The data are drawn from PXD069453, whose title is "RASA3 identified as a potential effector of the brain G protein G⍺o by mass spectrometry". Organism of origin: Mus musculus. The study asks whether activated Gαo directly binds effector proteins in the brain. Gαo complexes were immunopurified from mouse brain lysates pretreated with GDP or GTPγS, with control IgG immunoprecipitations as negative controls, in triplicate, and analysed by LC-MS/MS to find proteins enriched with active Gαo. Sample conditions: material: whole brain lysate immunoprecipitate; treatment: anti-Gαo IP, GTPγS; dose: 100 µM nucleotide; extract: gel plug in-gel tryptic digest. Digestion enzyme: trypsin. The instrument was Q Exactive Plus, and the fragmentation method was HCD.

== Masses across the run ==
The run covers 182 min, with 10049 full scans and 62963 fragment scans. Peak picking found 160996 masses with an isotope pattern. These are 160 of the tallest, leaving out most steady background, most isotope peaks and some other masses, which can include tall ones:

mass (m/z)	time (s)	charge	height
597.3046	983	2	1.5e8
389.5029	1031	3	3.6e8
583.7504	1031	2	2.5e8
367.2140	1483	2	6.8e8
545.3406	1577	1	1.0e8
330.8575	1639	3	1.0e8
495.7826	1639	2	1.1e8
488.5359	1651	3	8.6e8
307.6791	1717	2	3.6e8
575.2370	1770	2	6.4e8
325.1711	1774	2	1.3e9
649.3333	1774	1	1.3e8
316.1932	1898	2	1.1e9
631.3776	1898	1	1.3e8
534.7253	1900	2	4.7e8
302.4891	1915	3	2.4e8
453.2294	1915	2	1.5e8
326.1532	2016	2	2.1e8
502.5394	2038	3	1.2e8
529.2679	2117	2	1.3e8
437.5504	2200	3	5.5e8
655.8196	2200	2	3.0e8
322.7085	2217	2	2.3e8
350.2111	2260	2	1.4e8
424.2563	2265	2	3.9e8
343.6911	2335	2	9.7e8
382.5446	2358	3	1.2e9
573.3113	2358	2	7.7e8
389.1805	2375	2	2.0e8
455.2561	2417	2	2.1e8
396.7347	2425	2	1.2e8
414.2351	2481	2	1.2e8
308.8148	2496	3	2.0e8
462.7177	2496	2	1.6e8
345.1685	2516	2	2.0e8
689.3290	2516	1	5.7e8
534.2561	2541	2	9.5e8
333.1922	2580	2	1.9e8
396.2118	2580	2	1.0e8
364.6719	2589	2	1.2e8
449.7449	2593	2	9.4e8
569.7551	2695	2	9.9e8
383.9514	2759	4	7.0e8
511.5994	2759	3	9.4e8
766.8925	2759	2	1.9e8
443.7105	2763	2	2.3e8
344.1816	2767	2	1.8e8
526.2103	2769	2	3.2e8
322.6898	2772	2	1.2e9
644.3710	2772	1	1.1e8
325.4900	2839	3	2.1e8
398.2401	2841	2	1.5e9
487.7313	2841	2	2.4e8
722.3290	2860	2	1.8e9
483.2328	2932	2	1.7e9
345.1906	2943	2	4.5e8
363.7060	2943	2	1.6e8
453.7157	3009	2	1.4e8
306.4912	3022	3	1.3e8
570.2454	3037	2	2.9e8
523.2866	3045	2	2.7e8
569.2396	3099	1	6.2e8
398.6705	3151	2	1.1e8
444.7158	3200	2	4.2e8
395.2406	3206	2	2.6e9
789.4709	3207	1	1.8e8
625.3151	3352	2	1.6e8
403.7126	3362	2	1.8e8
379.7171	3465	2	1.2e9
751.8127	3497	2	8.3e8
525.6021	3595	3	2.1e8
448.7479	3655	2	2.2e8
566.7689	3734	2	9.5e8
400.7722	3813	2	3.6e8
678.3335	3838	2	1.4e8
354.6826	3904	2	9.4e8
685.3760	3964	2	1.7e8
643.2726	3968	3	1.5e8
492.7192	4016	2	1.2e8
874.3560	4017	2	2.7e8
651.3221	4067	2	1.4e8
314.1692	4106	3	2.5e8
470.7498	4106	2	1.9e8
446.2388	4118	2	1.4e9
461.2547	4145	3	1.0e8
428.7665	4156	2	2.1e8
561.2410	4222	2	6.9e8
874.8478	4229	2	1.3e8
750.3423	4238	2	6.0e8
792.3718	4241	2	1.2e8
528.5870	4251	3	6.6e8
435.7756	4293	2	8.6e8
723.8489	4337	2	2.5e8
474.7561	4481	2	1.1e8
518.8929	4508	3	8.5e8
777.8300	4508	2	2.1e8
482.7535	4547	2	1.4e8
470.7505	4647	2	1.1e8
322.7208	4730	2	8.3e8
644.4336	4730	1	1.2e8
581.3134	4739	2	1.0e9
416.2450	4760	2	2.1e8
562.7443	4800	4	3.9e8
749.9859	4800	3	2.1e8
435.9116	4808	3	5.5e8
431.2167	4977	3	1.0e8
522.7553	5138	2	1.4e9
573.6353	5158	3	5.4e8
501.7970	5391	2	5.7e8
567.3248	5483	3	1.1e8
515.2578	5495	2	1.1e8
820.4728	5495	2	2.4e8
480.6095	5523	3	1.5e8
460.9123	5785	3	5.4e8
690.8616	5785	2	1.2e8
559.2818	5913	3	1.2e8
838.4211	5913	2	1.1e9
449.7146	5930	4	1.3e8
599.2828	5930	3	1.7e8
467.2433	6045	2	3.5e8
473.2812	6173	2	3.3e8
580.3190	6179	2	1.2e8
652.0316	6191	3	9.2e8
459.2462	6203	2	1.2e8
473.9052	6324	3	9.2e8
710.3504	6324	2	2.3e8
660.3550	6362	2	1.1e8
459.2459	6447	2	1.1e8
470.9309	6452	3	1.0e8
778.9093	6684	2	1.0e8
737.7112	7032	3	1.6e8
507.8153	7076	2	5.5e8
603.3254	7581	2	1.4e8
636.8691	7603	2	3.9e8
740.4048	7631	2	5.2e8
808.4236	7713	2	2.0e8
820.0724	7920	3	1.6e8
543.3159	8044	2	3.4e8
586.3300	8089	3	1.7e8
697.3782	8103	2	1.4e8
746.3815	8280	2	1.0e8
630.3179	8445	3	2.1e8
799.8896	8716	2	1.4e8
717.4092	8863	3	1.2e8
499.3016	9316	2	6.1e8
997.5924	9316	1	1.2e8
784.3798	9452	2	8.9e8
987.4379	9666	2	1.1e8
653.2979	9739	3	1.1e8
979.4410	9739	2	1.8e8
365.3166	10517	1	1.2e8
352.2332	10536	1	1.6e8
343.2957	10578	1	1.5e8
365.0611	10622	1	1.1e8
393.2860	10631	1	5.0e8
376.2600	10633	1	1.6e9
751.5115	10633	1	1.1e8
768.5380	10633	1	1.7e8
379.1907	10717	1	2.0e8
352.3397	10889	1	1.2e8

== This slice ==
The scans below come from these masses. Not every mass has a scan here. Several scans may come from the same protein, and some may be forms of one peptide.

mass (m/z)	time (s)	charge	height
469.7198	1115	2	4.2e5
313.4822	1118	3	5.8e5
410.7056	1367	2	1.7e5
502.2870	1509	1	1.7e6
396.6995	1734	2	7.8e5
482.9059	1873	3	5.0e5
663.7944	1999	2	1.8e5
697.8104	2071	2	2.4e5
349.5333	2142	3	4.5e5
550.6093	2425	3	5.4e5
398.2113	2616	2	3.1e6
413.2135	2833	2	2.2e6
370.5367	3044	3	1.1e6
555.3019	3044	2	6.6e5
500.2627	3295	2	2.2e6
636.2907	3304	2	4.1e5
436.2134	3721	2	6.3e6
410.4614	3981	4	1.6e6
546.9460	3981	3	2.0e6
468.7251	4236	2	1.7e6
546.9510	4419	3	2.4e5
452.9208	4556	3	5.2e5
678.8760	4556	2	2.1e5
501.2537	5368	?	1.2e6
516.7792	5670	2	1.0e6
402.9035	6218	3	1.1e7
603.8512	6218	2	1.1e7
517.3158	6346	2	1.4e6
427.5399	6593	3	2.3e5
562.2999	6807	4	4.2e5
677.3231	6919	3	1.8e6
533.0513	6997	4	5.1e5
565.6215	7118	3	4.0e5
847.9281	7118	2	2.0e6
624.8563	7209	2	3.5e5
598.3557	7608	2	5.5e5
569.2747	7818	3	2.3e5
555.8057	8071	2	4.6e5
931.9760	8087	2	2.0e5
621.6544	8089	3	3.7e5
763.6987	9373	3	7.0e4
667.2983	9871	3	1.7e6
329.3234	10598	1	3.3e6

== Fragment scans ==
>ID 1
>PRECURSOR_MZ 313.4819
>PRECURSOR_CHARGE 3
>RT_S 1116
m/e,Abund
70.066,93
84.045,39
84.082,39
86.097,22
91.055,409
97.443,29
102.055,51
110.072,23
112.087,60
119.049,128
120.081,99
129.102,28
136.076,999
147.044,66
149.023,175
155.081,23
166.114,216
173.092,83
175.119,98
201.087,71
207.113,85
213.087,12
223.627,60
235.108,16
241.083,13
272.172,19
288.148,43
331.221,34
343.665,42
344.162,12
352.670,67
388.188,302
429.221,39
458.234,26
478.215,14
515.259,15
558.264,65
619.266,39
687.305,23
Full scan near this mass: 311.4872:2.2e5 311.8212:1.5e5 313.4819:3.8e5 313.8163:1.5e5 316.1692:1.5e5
Annotation: y1 +R (175.119); y2 +R (331.221); y2^2+ (166.114); y3^2+ +D (223.627); y4^2+ +E (288.148); y5^2+ +E (352.670); y6^2+ +A (388.188); b2 +YA (235.108); y3-17 (429.221); y4-17 (558.264); y5-17 (687.305); y5-18^2+ (343.665); a2 (207.113); int AE-28 (173.092); int AE (201.087); imm E-18 (84.045); imm E (102.055); imm R-17 (112.087); imm Y (136.076)
Best hit: YAEEDRR
ID confidence: 98%
Protein: Stress-70 protein, mitochondrial (Hspa9, P38647)

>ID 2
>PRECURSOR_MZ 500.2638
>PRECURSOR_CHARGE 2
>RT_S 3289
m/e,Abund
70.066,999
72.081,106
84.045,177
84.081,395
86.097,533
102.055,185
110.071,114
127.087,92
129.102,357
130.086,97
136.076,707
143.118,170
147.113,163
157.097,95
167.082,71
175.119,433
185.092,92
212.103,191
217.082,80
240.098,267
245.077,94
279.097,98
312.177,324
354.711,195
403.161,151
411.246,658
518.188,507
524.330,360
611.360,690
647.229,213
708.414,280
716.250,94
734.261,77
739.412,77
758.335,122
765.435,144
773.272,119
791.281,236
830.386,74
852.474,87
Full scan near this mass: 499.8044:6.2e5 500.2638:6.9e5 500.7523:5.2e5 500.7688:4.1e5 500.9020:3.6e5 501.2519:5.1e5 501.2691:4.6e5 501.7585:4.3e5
Annotation: y1 +K (147.113); y6 (758.335); y1-18 (129.102); y1-17 (130.086); imm K-17 (84.081); imm L/I (86.097); imm Y (136.076)
Best hit: KIFDDAYK
ID confidence: 90%
Protein: Vesicle-fusing ATPase (Nsf, P46460)

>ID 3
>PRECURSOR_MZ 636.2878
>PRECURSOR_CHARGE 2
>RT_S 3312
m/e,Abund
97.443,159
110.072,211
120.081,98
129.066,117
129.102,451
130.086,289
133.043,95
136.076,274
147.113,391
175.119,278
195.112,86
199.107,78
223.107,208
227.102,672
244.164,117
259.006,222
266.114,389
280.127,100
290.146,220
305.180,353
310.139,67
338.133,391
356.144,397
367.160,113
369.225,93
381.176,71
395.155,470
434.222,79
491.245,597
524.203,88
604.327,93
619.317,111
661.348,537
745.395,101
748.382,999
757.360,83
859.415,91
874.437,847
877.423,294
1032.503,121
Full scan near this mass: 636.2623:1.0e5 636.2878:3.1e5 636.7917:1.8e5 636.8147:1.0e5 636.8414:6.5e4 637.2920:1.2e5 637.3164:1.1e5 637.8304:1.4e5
Annotation: y1 +K (147.113); y3 +GT (305.180); y4 +E (434.222); y5 +G (491.245); y6 +L (604.327); y7 +G (661.348); y8 +S (748.382); y9 +E (877.423); b3 +[Gln->pyro-Glu]-QGP (266.114); b4 +E (395.155); b5 +E (524.203); y1-18 (129.102); y1-17 (130.086); y9-18 (859.415); a4 (367.160); int PE-28 (199.107); int PE (227.102); int PEE-18 (338.133); int PEE (356.144)
Best hit: [Gln->pyro-Glu]-QGPEESGLGEGTK
ID confidence: 90%
Protein: Unconventional myosin-XVIIIa (Myo18a, Q9JMH9)

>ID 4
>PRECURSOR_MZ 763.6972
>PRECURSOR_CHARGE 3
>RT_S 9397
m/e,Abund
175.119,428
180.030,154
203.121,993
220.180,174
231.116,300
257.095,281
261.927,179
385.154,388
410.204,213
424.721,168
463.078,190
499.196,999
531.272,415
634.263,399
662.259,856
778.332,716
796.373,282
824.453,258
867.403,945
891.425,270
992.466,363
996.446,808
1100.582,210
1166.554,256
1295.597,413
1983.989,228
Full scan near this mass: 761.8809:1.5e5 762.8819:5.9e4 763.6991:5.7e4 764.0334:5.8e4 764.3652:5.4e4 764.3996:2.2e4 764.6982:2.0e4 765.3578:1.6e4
Annotation: y1 +R (175.119); y4 +PVC[Carbamidomethyl] (531.272); y6 +SC[Carbamidomethyl] (778.332); y7 +L (891.425); y8 +T (992.466); b2 +C[Pyro-carbamidomethyl]L (257.095); b3 +Q (385.154); b4 +N (499.196); b5 +Y (662.259); a5 (634.263); int PPQS (410.204)
Best hit: C[Pyro-carbamidomethyl]LQNYIPPQSLTLSC[Carbamidomethyl]PVC[Carbamidomethyl]R
ID confidence: 75%
Protein: Tripartite motif-containing protein 3 (Trim3, Q9R1R2), if the peptide is right

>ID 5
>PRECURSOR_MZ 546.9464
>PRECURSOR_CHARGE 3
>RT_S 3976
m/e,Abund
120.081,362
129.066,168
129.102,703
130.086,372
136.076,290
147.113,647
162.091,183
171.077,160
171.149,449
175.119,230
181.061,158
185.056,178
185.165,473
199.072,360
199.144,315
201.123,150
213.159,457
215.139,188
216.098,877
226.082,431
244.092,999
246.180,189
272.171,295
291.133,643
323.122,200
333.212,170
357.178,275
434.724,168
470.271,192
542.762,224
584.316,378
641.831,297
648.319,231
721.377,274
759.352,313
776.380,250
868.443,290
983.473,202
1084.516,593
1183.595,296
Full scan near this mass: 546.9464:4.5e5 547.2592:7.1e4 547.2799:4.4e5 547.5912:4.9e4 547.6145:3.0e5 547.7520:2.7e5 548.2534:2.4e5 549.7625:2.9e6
Annotation: y1 +K (147.113); y2 +V (246.180); y3 +S (333.212); y4 +H (470.271); y5 +N (584.316); y6 +H (721.377); y7 +F (868.443); y7^2+ (434.724); y8 +D (983.473); y9 +T (1084.516); y9^2+ (542.762); y10 +V (1183.595); y11^2+ +V (641.831); b2 +NE (244.092); b3 +I (357.178); y1-18 (129.102); y1-17 (130.086); b2-18 (226.082); a2 (216.098); int VV-28 (171.149); int IV-28 (185.165); int VV (199.144); int VT (201.123); int IV (213.159); imm F (120.081)
Best hit: NEIVVTDFHNHSVK
ID confidence: 99%
Protein: Tripartite motif-containing protein 3 (Trim3, Q9R1R2)

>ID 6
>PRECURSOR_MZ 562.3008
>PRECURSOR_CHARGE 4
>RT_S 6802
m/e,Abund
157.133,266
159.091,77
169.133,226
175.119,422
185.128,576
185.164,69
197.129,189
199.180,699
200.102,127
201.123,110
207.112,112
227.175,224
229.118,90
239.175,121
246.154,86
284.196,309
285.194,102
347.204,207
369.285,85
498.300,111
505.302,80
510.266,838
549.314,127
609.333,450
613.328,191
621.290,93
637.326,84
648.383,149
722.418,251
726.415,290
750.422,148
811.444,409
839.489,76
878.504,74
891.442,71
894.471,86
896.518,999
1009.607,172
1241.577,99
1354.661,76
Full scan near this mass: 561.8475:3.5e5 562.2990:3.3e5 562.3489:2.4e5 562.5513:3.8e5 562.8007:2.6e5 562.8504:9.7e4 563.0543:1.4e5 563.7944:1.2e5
Annotation: y1 +R (175.119); y2 +A (246.154); y3 +T (347.204); y4 +Y (510.266); y5 +V (609.333); y6 +L (722.418); b2 +LA (185.128); b3 +V (284.196); a2 (157.133)
Best hit: LAVPVVDHKN[Deamidated]GTYELVYTAR
ID confidence: 90%
Protein: Tripartite motif-containing protein 3 (Trim3, Q9R1R2)

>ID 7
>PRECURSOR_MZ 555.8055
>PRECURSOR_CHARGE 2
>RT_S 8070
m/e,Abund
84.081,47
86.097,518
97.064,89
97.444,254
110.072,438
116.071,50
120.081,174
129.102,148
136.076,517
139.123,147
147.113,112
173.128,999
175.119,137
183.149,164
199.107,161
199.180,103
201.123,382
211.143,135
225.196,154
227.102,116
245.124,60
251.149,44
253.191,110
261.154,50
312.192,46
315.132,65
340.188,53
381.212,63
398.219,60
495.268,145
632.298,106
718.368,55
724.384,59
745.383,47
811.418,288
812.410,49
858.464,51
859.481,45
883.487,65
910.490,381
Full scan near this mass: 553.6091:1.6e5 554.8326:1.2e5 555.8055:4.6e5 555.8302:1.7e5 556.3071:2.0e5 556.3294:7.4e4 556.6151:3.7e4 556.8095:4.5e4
Annotation: y1 +K (147.113); y3 +SF (381.212); y6 +TLE (724.384); y7 +S (811.418); y8 +V (910.490); b2 +SI (201.123); y1-18 (129.102); a2 (173.128); imm K-17 (84.081); imm L/I (86.097); imm F (120.081)
Best hit: SIVSTLESFK
ID confidence: 99%
Protein: Katanin p60 ATPase-containing subunit A-like 1 (Katnal1, Q8K0T4)

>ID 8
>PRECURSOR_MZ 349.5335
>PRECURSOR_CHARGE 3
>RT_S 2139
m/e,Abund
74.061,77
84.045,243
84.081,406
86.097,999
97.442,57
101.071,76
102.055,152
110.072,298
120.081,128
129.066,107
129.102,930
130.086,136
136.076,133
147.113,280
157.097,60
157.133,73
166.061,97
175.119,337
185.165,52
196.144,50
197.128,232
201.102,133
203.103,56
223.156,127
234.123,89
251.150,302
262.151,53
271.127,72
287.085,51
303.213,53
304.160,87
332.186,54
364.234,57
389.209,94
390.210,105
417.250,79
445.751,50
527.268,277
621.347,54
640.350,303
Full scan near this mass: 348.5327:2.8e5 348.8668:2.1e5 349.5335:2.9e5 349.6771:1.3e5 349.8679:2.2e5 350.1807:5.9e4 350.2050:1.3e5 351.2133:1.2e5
Annotation: y1 +R (175.119); y2 +S (262.151); y3 +Q (390.210); y4 +H (527.268); y5 +L (640.350); y6^2+ +H (389.209); y7^2+ +L (445.751); b2 +GV (157.097); a2 (129.102); int LH-28 (223.156); int LH (251.150); int LHL (364.234); imm Q-17 (84.045); imm L/I (86.097); imm Q (101.071); imm H (110.072)
Best hit: GVLHLHQSR
ID confidence: 99%
Protein: Sodium-dependent dopamine transporter (Slc6a3, Q61327)

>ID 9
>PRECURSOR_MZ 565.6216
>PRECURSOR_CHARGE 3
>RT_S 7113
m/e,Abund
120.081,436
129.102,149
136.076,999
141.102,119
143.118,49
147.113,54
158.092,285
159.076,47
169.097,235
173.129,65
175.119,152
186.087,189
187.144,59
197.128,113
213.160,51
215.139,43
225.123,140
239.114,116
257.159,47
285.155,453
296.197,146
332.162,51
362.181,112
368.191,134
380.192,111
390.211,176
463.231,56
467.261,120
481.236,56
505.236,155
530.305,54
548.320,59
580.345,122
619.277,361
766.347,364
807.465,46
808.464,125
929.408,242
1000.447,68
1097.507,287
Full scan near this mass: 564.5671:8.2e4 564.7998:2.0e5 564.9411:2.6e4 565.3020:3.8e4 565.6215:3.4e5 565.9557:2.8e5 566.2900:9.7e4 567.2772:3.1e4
Annotation: y1 +R (175.119); y3 +SQ (390.211); y4 +D (505.236); y5 +N (619.277); y6 +F (766.347); y7 +Y (929.408); y8 +A (1000.447); y9 +P (1097.507); b2 +NA (186.087); b3 +V (285.155); b6-18 (580.345); a2 (158.092); a3 (257.159); int PA-28 (141.102); int PA (169.097); int IT-28 (187.144); int VP (197.128); int VI (213.160); int IT (215.139); int PAY (332.162); imm F (120.081); imm Y (136.076)
Best hit: NAVITVPAYFNDSQR
ID confidence: 99%
Protein: Stress-70 protein, mitochondrial (Hspa9, P38647) (or a close relative)

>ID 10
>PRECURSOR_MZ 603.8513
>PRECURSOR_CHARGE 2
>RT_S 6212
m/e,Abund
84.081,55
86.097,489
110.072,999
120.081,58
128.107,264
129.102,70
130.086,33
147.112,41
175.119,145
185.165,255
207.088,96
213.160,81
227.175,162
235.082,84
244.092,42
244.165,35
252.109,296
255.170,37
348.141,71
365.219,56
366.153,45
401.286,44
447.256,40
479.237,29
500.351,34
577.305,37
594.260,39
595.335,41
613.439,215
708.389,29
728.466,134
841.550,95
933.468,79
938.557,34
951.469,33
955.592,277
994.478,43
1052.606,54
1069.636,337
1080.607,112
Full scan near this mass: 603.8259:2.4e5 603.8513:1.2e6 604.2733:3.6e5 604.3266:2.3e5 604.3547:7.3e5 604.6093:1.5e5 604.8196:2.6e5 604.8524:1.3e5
Annotation: y1 +R (175.119); y3 +II (401.286); y4 +V (500.351); y5 +L (613.439); y6 +D (728.466); y7 +L (841.550); y8 +N (955.592); y9 +N (1069.636); b2 +HN (252.109); b3 +N (366.153); b4 +L (479.237); b5 +D (594.260); y8-17 (938.557); y9-17 (1052.606); b2-17 (235.082); b3-18 (348.141); precursor-17^2+ (595.335); int LV-28 (185.165); int LV (213.160); int II (227.175); imm L/I (86.097); imm H (110.072)
Best hit: HNNLDLVIIR
ID confidence: 99%
Protein: Isocitrate dehydrogenase [NAD] subunit, mitochondrial (Idh3b, Q91VA7)

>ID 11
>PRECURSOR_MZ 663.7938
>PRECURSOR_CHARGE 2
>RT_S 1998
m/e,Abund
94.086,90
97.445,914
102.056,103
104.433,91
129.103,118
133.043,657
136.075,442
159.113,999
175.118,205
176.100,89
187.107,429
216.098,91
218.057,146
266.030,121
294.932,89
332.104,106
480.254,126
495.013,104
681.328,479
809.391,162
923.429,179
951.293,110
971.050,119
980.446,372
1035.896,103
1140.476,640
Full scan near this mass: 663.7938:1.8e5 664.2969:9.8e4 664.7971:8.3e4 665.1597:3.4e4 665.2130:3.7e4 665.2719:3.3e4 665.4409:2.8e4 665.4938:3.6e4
Annotation: y1 +R (175.118); y4 +AYA (480.254); y6 +SN (681.328); y7 +Q (809.391); y8 +N (923.429); y9 +G (980.446); y10 +C[Carbamidomethyl] (1140.476); b2 +SV (187.107); a2 (159.113); int QS (216.098); int C[Carbamidomethyl]G (218.057); imm C(cam) (133.043); imm Y (136.075)
Best hit: SVC[Carbamidomethyl]GNQSNAYAR
ID confidence: 99%
Protein: HECT domain E3 ubiquitin protein ligase 4 (Hectd4, E9Q2E4)

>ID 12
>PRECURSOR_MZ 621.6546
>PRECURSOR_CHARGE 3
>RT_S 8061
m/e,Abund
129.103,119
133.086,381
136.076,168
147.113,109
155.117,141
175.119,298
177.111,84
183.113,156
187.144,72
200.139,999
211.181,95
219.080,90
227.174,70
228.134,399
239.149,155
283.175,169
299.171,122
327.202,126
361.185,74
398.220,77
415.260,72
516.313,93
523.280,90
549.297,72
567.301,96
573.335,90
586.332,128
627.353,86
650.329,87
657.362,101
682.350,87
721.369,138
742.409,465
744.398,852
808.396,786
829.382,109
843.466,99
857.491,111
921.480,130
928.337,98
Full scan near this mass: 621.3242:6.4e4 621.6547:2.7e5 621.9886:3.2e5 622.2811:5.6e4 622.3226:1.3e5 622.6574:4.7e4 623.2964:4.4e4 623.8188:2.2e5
Annotation: y1 +R (175.119); y5 (650.329); y6 +A (721.369); y6^2+ (361.185); y7 +S (808.396); y8 +L (921.480); b2 +NI (228.134); b3 +A (299.171); b7 (682.350); b8 +M[Oxidation] (829.382); y5-64 (586.332); y6-64 (657.362); y7-64 (744.398); a2 (200.139); int AM[Oxidation] (219.080); int LL (227.174)
Best hit: NIANPTAM[Oxidation]LLSATNM[Oxidation]LR
ID confidence: 99%
Protein: Isocitrate dehydrogenase [NAD] subunit, mitochondrial (Idh3b, Q91VA7)

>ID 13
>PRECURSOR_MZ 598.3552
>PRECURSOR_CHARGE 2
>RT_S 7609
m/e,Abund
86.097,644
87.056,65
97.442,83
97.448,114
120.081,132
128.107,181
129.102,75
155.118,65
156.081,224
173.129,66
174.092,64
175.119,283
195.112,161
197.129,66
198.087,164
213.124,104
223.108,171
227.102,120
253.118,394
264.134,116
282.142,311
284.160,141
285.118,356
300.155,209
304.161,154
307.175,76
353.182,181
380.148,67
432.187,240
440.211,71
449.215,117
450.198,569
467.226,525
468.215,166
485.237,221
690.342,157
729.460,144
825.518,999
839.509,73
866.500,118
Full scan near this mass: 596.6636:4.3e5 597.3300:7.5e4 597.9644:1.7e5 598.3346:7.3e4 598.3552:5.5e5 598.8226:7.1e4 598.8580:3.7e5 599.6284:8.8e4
Annotation: y1 +R (175.119); y7 (825.518); b2 +[Acetyl]-LG (213.124); b3 +S (300.155); b2-18 (195.112); b3-18 (282.142); b4-18 (353.182); a1 (128.107); imm L/I (86.097)
Best hit: [Acetyl]-LGSAPEVLLVR
ID confidence: 35%
Protein: Tripartite motif-containing protein 3 (Trim3, Q9R1R2), if the peptide is right

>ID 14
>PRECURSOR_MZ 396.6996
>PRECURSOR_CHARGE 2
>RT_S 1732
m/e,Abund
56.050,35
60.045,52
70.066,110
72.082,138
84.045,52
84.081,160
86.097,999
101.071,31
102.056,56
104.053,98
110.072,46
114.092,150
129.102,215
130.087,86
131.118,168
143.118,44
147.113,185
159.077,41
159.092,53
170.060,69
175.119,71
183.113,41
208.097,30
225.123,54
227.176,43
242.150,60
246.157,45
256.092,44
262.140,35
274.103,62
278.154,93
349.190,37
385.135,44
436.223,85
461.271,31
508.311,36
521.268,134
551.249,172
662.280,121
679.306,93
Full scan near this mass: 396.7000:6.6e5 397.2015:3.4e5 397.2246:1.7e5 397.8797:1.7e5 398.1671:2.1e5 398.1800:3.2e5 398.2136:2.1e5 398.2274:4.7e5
Annotation: y1 +K (147.113); y2 +M (278.154); y3 +A (349.190); y4 +S (436.223); y5 +D (551.249); y6 +Q (679.306); b2 +LQ (242.150); y1-18 (129.102); y1-17 (130.087); y6-17 (662.280); b2-17 (225.123); int SA (159.077); int DSA-18 (256.092); int DSA (274.103); imm S (60.045); imm Q-17 (84.045); imm K-17 (84.081); imm L/I (86.097); imm Q (101.071); imm M (104.053)
Best hit: LQDSAMK
ID confidence: 99%
Protein: Cullin-5 (Cul5, Q9D5V5)

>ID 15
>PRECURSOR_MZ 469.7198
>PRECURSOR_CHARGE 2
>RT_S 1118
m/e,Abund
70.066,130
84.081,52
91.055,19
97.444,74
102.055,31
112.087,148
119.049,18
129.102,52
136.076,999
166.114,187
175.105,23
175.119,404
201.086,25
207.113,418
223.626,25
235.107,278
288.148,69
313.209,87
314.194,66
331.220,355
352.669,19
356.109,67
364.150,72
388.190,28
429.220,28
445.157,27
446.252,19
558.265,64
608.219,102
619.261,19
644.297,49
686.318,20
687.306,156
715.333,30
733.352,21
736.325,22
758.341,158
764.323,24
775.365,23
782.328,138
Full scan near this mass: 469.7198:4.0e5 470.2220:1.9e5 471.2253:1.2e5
Same neutral mass as scan 1, at another charge and at about the same time. Recurring here: that scan's b2, y1, y2, y4^2+, y5^2+ and y6^2+.
Annotation: y1 +R (175.119); y2 +R (331.220); y3 +D (446.252); y4^2+ +E (288.148); y5^2+ +E (352.669); y6 +A (775.365); y6^2+ (388.190); b2 +YA (235.107); b3 +E (364.150); b5 +ED (608.219); b6 +R (764.323); y2-18 (313.209); y2-17 (314.194); y3-17 (429.220); y4-17 (558.265); y5-18 (686.318); y5-17 (687.306); y6-17 (758.341); a2 (207.113); a6 (736.325); int AE (201.086); int AEED (445.157); imm E (102.055); imm R-17 (112.087); imm Y (136.076)
Best hit: YAEEDRR
ID confidence: 99%
Protein: Stress-70 protein, mitochondrial (Hspa9, P38647)

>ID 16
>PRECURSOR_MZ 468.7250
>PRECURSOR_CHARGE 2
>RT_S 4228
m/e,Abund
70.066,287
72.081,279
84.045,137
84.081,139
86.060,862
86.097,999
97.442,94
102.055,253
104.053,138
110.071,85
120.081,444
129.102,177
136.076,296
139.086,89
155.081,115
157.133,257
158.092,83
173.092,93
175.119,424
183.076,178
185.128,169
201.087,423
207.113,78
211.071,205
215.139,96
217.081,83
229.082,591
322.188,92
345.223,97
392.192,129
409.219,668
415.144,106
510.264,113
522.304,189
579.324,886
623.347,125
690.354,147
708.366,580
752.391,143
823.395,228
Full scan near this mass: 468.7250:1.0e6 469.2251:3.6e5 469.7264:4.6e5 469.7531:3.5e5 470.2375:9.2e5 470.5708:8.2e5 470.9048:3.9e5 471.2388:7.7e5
Annotation: y1 +R (175.119); y2 +F (322.188); y3 +S (409.219); y4 +I (522.304); y5 +G (579.324); y6 +E (708.366); y7 +D (823.395); b2 +[Acetyl]-AD (229.082); b4 +EG (415.144); y1-17 (158.092); y3-17 (392.192); y6-18 (690.354); b2-18 (211.071); a1 (86.060); a2 (201.087); imm E-18 (84.045); imm L/I (86.097); imm E (102.055); imm F (120.081)
Best hit: [Acetyl]-ADEGISFR
ID confidence: 85%
Protein: Peroxiredoxin-1 (Prdx1, P35700)

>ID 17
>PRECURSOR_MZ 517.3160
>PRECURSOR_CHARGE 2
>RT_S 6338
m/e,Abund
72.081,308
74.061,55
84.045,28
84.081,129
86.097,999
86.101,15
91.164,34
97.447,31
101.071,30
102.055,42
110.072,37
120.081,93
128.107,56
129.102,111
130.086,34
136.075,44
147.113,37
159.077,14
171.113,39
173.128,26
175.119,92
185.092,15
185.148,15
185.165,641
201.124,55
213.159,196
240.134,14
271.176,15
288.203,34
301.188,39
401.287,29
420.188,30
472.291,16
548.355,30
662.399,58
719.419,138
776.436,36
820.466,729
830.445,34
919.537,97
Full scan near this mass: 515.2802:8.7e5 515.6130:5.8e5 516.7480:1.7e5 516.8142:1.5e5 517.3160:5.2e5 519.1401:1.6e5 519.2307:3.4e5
Annotation: -
Best hit: no reliable match

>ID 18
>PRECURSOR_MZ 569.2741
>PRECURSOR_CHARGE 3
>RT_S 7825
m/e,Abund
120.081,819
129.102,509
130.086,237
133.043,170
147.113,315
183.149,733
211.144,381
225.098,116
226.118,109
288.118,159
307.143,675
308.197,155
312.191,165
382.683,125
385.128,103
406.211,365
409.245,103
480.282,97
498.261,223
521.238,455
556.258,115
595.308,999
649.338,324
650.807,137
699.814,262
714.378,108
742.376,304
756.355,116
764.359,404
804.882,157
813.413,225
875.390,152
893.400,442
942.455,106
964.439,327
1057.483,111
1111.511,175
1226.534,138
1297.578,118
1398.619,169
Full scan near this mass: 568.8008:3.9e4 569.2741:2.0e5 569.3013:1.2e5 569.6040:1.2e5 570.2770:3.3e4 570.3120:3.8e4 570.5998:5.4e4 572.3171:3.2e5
Annotation: -
Best hit: no reliable match

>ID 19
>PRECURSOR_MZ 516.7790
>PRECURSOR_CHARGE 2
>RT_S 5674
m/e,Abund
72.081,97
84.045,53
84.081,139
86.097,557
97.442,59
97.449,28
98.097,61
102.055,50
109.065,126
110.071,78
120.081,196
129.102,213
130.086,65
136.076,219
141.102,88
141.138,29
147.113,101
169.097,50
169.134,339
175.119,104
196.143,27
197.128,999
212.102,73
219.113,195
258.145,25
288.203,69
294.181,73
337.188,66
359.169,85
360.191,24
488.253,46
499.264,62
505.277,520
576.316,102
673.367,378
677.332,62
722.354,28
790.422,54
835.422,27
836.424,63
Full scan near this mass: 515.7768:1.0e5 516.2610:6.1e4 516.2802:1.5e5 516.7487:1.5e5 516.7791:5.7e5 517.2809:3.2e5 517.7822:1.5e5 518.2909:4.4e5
Annotation: y1 +K (147.113); y2 +F (294.181); y4 +PN (505.277); y5 +A (576.316); y6 +P (673.367); y6^2+ (337.188); y7 +Y (836.424); b2 +[Delta:H(2)C(2)]-IG (197.128); b3 +Y (360.191); y1-18 (129.102); y1-17 (130.086); y4-17 (488.253); b7-17 (722.354); a2 (169.134); int PA-28 (141.102); int PA (169.097); int PN (212.102); int PNF (359.169); imm K-17 (84.081); imm L/I (86.097); imm F (120.081); imm Y (136.076)
Best hit: [Delta:H(2)C(2)]-IGYPAPNFK
ID confidence: 85%
Protein: Peroxiredoxin-1 (Prdx1, P35700)

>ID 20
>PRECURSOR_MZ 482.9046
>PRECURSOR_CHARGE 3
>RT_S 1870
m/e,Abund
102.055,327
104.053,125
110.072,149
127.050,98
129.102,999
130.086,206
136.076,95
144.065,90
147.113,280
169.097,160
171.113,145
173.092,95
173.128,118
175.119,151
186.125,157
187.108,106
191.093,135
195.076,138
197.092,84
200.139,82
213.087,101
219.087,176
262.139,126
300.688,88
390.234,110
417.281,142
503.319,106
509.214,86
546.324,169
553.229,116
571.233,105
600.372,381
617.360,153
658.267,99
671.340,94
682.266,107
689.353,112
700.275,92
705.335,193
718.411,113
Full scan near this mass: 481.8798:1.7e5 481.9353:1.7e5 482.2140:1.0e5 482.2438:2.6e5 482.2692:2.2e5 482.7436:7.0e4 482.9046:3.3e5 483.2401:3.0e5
Annotation: y1 +K (147.113); y4 +AAK (417.281); y5 +E (546.324); y6 +A (617.360); y7 +T (718.411); b7 (658.267); y1-18 (129.102); y1-17 (130.086); a2 (171.113); imm E (102.055)
Best hit: TPGDTEGATAEAAKK
ID confidence: 90%
Protein: Cortactin-binding protein 2 (Cttnbp2, B9EJA2)

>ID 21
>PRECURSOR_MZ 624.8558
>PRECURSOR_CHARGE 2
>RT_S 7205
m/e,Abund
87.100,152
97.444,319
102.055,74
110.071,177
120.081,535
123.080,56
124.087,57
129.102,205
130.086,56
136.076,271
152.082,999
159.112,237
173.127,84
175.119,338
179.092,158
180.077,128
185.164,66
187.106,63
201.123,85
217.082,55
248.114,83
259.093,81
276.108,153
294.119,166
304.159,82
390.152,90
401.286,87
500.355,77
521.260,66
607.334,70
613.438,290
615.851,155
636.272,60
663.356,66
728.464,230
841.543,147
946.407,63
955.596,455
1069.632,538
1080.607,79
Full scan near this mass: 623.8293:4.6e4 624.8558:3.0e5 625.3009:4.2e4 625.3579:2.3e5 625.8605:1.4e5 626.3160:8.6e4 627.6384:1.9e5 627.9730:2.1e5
Against scan 10, the neutral mass is about 42.01 Da heavier. The peaks in common include that scan's y1, y3, y4, y5, y6, y7, y8 and y9. Shifted by that mass: that scan's b2 to 294.119, b5 to 636.272.
Annotation: y1 +R (175.119); y3 +II (401.286); y4 +V (500.355); y5 +L (613.438); y6 +D (728.464); y7 +L (841.543); y8 +N (955.596); y9 +N (1069.632); b1 +[Acetyl]-H (180.077); b2 +N (294.119); b5 +NLD (636.272); b2-18 (276.108); b3-18 (390.152); a1 (152.082); precursor-18^2+ (615.851); imm H (110.071)
Best hit: [Acetyl]-HNNLDLVIIR
ID confidence: 90%
Protein: Isocitrate dehydrogenase [NAD] subunit, mitochondrial (Idh3b, Q91VA7)

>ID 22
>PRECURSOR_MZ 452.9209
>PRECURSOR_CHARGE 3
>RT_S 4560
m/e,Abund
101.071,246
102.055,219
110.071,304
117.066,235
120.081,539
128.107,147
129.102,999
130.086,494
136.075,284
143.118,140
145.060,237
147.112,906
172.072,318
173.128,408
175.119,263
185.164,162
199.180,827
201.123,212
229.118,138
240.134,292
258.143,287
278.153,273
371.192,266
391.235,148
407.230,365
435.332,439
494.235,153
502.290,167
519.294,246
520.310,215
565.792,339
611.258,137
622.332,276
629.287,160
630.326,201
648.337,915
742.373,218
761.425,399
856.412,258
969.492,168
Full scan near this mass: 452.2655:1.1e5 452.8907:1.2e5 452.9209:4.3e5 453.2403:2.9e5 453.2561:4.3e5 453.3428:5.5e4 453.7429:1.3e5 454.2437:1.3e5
Annotation: y1 +K (147.112); y4 +LNQ (502.290); y9^2+ (565.792); y10^2+ +I (622.332); y1-18 (129.102); y1-17 (130.086); y2-17 (258.143); a2 (199.180); imm Q (101.071); imm E (102.055)
Best hit: IIDEIRDLNQK
ID confidence: 90%
Protein: Kinesin heavy chain isoform 5C (Kif5c, P28738)

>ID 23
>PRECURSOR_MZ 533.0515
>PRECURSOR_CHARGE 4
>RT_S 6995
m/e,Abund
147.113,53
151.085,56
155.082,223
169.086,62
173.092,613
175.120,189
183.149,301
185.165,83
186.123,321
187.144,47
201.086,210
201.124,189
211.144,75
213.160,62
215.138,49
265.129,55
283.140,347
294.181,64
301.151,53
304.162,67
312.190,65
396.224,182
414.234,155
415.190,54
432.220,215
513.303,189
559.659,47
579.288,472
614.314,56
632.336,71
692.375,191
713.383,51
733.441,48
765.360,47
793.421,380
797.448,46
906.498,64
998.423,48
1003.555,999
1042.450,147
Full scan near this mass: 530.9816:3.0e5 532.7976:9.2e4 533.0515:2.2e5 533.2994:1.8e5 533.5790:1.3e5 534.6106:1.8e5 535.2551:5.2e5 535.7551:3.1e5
Annotation: -
Best hit: unidentified

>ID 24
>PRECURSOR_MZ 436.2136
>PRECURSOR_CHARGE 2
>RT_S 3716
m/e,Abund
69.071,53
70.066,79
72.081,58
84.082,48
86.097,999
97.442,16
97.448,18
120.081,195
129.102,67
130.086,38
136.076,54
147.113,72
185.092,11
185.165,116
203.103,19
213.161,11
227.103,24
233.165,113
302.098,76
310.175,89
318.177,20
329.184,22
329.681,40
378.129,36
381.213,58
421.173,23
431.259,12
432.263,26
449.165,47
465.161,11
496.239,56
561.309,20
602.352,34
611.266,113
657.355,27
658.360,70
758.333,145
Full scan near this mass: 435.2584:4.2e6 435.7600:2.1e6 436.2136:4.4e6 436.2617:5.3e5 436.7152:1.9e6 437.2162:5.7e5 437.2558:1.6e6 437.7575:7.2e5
Annotation: y1 +K (147.113); y2 +Y (310.175); y3 +A (381.213); y4 +D (496.239); y5 +D (611.266); y6 +F (758.333); y1-18 (129.102); y1-17 (130.086); a2 (233.165); int DDA (302.098); int FDD (378.129); int FDDA (449.165); int DDAY (465.161); imm K-17 (84.082); imm L/I (86.097); imm F (120.081); imm Y (136.076)
Best hit: IFDDAYK
ID confidence: 99%
Protein: Vesicle-fusing ATPase (Nsf, P46460)

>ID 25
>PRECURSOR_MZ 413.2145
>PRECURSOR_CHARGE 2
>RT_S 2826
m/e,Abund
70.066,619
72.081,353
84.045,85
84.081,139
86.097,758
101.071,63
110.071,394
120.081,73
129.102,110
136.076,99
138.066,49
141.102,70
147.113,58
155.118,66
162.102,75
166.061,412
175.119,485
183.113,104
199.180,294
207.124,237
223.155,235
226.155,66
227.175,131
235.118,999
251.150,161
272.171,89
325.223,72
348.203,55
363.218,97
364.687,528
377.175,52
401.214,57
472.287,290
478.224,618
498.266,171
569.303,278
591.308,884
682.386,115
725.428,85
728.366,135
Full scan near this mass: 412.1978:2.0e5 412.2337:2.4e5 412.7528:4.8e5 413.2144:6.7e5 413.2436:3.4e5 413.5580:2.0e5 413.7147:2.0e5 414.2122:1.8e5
Annotation: y1 +R (175.119); y2 +P (272.171); y4 +SL (472.287); imm P (70.066); imm L/I (86.097); imm H (110.071)
Best hit: [Acetyl]-HSSSLPR
ID confidence: 30%
Protein: Adenomatous polyposis coli protein (Apc, Q61315), if the peptide is right

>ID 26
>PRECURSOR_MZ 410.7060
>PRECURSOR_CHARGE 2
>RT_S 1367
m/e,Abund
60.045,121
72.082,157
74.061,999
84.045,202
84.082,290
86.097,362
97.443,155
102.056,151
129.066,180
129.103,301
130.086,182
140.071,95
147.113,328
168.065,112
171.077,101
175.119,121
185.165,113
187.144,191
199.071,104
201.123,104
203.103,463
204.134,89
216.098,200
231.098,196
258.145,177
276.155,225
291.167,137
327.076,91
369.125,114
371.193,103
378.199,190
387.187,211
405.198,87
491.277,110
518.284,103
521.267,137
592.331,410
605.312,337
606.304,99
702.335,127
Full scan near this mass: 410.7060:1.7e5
Annotation: y1 +K (147.113); y2 +E (276.155); y3 +E (405.198); y4 +L (518.284); y5 +S (605.312); b2 +TN (216.098); y1-18 (129.103); y1-17 (130.086); y2-18 (258.145); y3-18 (387.187); y6-17 (702.335); b2-17 (199.071); a1 (74.061); int SL (201.123); imm S (60.045); imm E-18 (84.045); imm K-17 (84.082); imm L/I (86.097); imm E (102.056)
Best hit: TNSLEEK
ID confidence: 99%
Protein: Glutamate decarboxylase 1 (Gad1, P48318)

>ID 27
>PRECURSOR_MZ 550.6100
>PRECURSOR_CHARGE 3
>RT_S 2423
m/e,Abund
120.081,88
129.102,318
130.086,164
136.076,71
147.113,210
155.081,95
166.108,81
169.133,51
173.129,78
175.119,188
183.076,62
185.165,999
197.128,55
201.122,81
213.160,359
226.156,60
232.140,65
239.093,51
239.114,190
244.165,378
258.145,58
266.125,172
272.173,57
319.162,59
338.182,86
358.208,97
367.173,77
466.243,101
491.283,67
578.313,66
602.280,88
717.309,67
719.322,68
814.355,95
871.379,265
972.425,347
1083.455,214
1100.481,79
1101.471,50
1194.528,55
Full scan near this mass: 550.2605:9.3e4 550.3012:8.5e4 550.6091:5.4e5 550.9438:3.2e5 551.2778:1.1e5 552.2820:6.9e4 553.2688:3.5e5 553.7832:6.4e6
Annotation: y1 +K (147.113); y2 +P (244.165); y3 +N (358.208); y5 +ED (602.280); y6 +D (717.309); y7 +P (814.355); y8 +G (871.379); y9 +T (972.425); y10 +Q (1100.481); b2 +VL (213.160); y1-18 (129.102); y1-17 (130.086); y2-18 (226.156); y10-17 (1083.455); a2 (185.165); int GP (155.081); int VT-28 (173.129); int VT (201.122); int TH (239.114); int HQ (266.125); int VTH (338.182); int THQ (367.173); int VTHQ (466.243)
Best hit: VLVTHQTGPDEDNPK
ID confidence: 99%
Protein: Plexin-A4 (Plxna4, Q80UG2)

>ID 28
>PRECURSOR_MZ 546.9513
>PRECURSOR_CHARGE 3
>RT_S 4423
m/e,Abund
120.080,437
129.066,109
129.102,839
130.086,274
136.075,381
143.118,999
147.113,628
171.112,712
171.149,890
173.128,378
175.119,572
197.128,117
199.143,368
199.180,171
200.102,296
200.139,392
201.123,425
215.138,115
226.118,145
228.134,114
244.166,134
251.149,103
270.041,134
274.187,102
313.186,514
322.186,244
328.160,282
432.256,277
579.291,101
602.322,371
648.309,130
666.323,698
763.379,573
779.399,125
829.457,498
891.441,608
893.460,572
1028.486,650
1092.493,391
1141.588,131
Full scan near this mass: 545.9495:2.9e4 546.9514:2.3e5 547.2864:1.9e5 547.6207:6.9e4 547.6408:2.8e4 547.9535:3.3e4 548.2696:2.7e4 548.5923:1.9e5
Annotation: y1 +R (175.119); y6 (763.379); y7 +Q (891.441); y8 +H (1028.486); y9 +I (1141.588); b2 +VA (171.112); a2 (143.118); int AAG (200.102); int AQI (313.186); int AGAQ (328.160)
Best hit: VAAGAQIHQSLLC[Carbamidomethyl]DR
ID confidence: 90%
Protein: Translation initiation factor eIF2B subunit epsilon (Eif2b5, Q8CHW4)

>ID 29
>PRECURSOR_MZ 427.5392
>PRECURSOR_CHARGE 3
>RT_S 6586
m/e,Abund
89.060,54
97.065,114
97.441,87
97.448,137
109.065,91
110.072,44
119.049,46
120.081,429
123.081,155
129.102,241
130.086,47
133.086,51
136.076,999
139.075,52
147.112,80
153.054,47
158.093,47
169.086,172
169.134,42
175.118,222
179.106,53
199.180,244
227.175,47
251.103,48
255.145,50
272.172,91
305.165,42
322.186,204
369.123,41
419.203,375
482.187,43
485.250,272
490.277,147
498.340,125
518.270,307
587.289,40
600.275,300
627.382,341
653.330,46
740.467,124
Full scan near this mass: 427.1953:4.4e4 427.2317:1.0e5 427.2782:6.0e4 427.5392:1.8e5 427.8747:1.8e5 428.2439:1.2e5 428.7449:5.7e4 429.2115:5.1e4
Annotation: y1 +R (175.118); y2 +F (322.186); y3 +Y (485.250); y4 +D (600.275); b3 +FRD (419.203); b4 +V (518.270); y1-17 (158.093); a4 (490.277); imm F (120.081); imm Y (136.076)
Best hit: FRDVYDYFR
ID confidence: 99%
Protein: Protein farnesyltransferase/geranylgeranyltransferase type-1 subunit alpha (Fnta, Q61239)

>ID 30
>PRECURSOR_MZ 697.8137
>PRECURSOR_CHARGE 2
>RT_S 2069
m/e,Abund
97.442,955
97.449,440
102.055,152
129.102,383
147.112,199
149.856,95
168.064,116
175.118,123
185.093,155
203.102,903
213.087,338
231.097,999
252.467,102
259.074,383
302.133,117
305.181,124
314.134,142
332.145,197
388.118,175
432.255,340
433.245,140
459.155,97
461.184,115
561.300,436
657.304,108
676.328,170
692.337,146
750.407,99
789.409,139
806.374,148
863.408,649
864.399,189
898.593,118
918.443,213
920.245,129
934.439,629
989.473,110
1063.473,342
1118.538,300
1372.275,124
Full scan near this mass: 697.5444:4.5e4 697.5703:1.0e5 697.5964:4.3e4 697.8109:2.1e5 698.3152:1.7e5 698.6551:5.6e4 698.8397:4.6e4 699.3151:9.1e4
Annotation: y1 +K (147.112); y3 +SA (305.181); y5 +GA (433.245); y7 +GA (561.300); y8 +M (692.337); y9 +N (806.374); y10 +G (863.408); y11 +A (934.439); y12 +E (1063.473); b2 +TE (231.097); b3 +T (332.145); b4 +E (461.184); y1-18 (129.102); b2-18 (213.087); b3-18 (314.134); a2 (203.102); int TEA (302.133); imm E (102.055)
Best hit: TETEAGNMGAGASAK
ID confidence: 99%
Protein: Inositol-tetrakisphosphate 1-kinase (Itpk1, Q8BYN3)

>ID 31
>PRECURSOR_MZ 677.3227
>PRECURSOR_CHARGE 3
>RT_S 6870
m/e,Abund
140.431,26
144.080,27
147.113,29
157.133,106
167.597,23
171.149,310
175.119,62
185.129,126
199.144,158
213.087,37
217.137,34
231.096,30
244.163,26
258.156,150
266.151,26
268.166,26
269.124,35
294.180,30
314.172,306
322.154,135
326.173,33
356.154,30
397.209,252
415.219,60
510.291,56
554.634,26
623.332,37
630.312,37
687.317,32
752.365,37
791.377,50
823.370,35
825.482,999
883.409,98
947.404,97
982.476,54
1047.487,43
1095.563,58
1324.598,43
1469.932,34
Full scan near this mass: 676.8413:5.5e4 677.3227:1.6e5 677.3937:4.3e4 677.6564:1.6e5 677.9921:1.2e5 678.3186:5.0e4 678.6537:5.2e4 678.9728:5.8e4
Annotation: y1 +R (175.119); y2 +M[Oxidation] (322.154); y5 +HLD (687.317); y7 +ME (947.404); y15^2+ (823.370); b2 +VV (199.144); b3 +D (314.172); y2-64 (258.156); y6-64 (752.365); y7-64 (883.409); y8-64 (982.476); y9-64 (1095.563); y15-64^2+ (791.377); a2 (171.149); int PGGG (269.124); int PGGGS (356.154)
Best hit: VVDAPGGGSMLVMEHLDM[Oxidation]R
ID confidence: 90%
Protein: Ketosamine-3-kinase (Fn3krp, Q8K274)

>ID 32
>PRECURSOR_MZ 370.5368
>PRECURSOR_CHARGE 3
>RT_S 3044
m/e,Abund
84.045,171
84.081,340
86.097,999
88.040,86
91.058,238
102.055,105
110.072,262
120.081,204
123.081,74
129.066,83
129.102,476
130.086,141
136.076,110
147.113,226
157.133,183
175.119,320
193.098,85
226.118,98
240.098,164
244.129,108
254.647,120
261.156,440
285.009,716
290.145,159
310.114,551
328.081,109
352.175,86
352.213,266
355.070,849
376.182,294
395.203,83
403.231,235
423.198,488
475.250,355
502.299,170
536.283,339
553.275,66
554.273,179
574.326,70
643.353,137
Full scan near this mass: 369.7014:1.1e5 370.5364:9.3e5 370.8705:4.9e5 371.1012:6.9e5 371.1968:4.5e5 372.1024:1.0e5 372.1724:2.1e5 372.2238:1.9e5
Annotation: y1 +K (147.113); y2 +N (261.156); y3 +D (376.182); y4 +V (475.250); b3 +N[Deamidated]GH (310.114); b4 +I (423.198); b5 +I (536.283); y1-18 (129.102); y1-17 (130.086); y2-17 (244.129); a1 (88.040); a4 (395.203); imm K-17 (84.081); imm L/I (86.097); imm H (110.072)
Best hit: N[Deamidated]GHIIVVDNK
ID confidence: 95%
Protein: Tripartite motif-containing protein 3 (Trim3, Q9R1R2) (or a close relative)

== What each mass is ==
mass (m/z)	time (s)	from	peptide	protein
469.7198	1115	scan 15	YAEEDRR	Hspa9
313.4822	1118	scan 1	YAEEDRR	Hspa9
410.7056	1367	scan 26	TNSLEEK	Gad1
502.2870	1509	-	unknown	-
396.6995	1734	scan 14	LQDSAMK	Cul5
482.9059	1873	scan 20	TPGDTEGATAEAAKK	Cttnbp2
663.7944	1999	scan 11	SVC[Carbamidomethyl]GNQSNAYAR	Hectd4
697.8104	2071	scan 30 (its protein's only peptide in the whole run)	TETEAGNMGAGASAK	Itpk1 (rests on one peptide)
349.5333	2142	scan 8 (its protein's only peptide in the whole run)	GVLHLHQSR	Slc6a3 (rests on one peptide)
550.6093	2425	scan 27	VLVTHQTGPDEDNPK	Plxna4
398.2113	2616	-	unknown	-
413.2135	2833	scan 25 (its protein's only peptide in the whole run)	[Acetyl]-HSSSLPR (only a guess)	Apc, if the peptide is right (rests on one peptide)
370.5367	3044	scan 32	N[Deamidated]GHIIVVDNK	Trim3 (or a close relative)
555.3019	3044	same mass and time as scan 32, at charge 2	N[Deamidated]GHIIVVDNK	Trim3 (or a close relative)
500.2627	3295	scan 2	KIFDDAYK	Nsf
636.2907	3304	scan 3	[Gln->pyro-Glu]-QGPEESGLGEGTK	Myo18a
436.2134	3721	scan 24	IFDDAYK	Nsf
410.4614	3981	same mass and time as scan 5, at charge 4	NEIVVTDFHNHSVK	Trim3
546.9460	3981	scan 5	NEIVVTDFHNHSVK	Trim3
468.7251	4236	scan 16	[Acetyl]-ADEGISFR	Prdx1
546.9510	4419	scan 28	VAAGAQIHQSLLC[Carbamidomethyl]DR	Eif2b5
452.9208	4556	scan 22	IIDEIRDLNQK	Kif5c
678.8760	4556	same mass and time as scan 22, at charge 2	IIDEIRDLNQK	Kif5c
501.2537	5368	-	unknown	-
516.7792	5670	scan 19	[Delta:H(2)C(2)]-IGYPAPNFK	Prdx1
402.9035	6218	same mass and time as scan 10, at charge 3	HNNLDLVIIR	Idh3b
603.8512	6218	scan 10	HNNLDLVIIR	Idh3b
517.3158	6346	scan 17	unknown	-
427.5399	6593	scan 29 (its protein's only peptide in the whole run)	FRDVYDYFR	Fnta (rests on one peptide)
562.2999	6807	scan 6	LAVPVVDHKN[Deamidated]GTYELVYTAR	Trim3
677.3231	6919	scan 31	VVDAPGGGSMLVMEHLDM[Oxidation]R	Fn3krp
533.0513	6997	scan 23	unknown	-
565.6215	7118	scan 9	NAVITVPAYFNDSQR	Hspa9 (or a close relative)
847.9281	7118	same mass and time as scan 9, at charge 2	NAVITVPAYFNDSQR	Hspa9 (or a close relative)
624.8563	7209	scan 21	[Acetyl]-HNNLDLVIIR	Idh3b
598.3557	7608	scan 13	[Acetyl]-LGSAPEVLLVR (only a guess)	Trim3, if the peptide is right
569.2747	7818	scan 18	unknown	-
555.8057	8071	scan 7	SIVSTLESFK	Katnal1
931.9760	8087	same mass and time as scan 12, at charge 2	NIANPTAM[Oxidation]LLSATNM[Oxidation]LR	Idh3b
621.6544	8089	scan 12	NIANPTAM[Oxidation]LLSATNM[Oxidation]LR	Idh3b
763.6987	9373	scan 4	C[Pyro-carbamidomethyl]LQNYIPPQSLTLSC[Carbamidomethyl]PVC[Carbamidomethyl]R (uncertain)	Trim3, if the peptide is right
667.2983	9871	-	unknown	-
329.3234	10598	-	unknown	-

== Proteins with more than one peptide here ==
- Scans 1, 9 and 15: 2 peptides of Stress-70 protein, mitochondrial (Hspa9, P38647). These scans cover residues 188-202 and 568-574 of its 679 residues. 1 of the peptides could also come from a close relative.
- Scans 2 and 24: 2 peptides of Vesicle-fusing ATPase (Nsf, P46460). These scans cover residues 587-594 of its 744 residues.
- Scans 5, 6 and 32: 3 peptides of Tripartite motif-containing protein 3 (Trim3, Q9R1R2). These scans cover residues 374-393, 586-595 and 634-647 of its 744 residues. 1 of the peptides could also come from a close relative. Scans 4 and 13 may belong here too.
- Scans 10, 12 and 21: 2 peptides of Isocitrate dehydrogenase [NAD] subunit, mitochondrial (Idh3b, Q91VA7). These scans cover residues 154-163 and 317-333 of its 384 residues.
- Scans 16 and 19: 2 peptides of Peroxiredoxin-1 (Prdx1, P35700). These scans cover residues 8-16 and 121-128 of its 199 residues.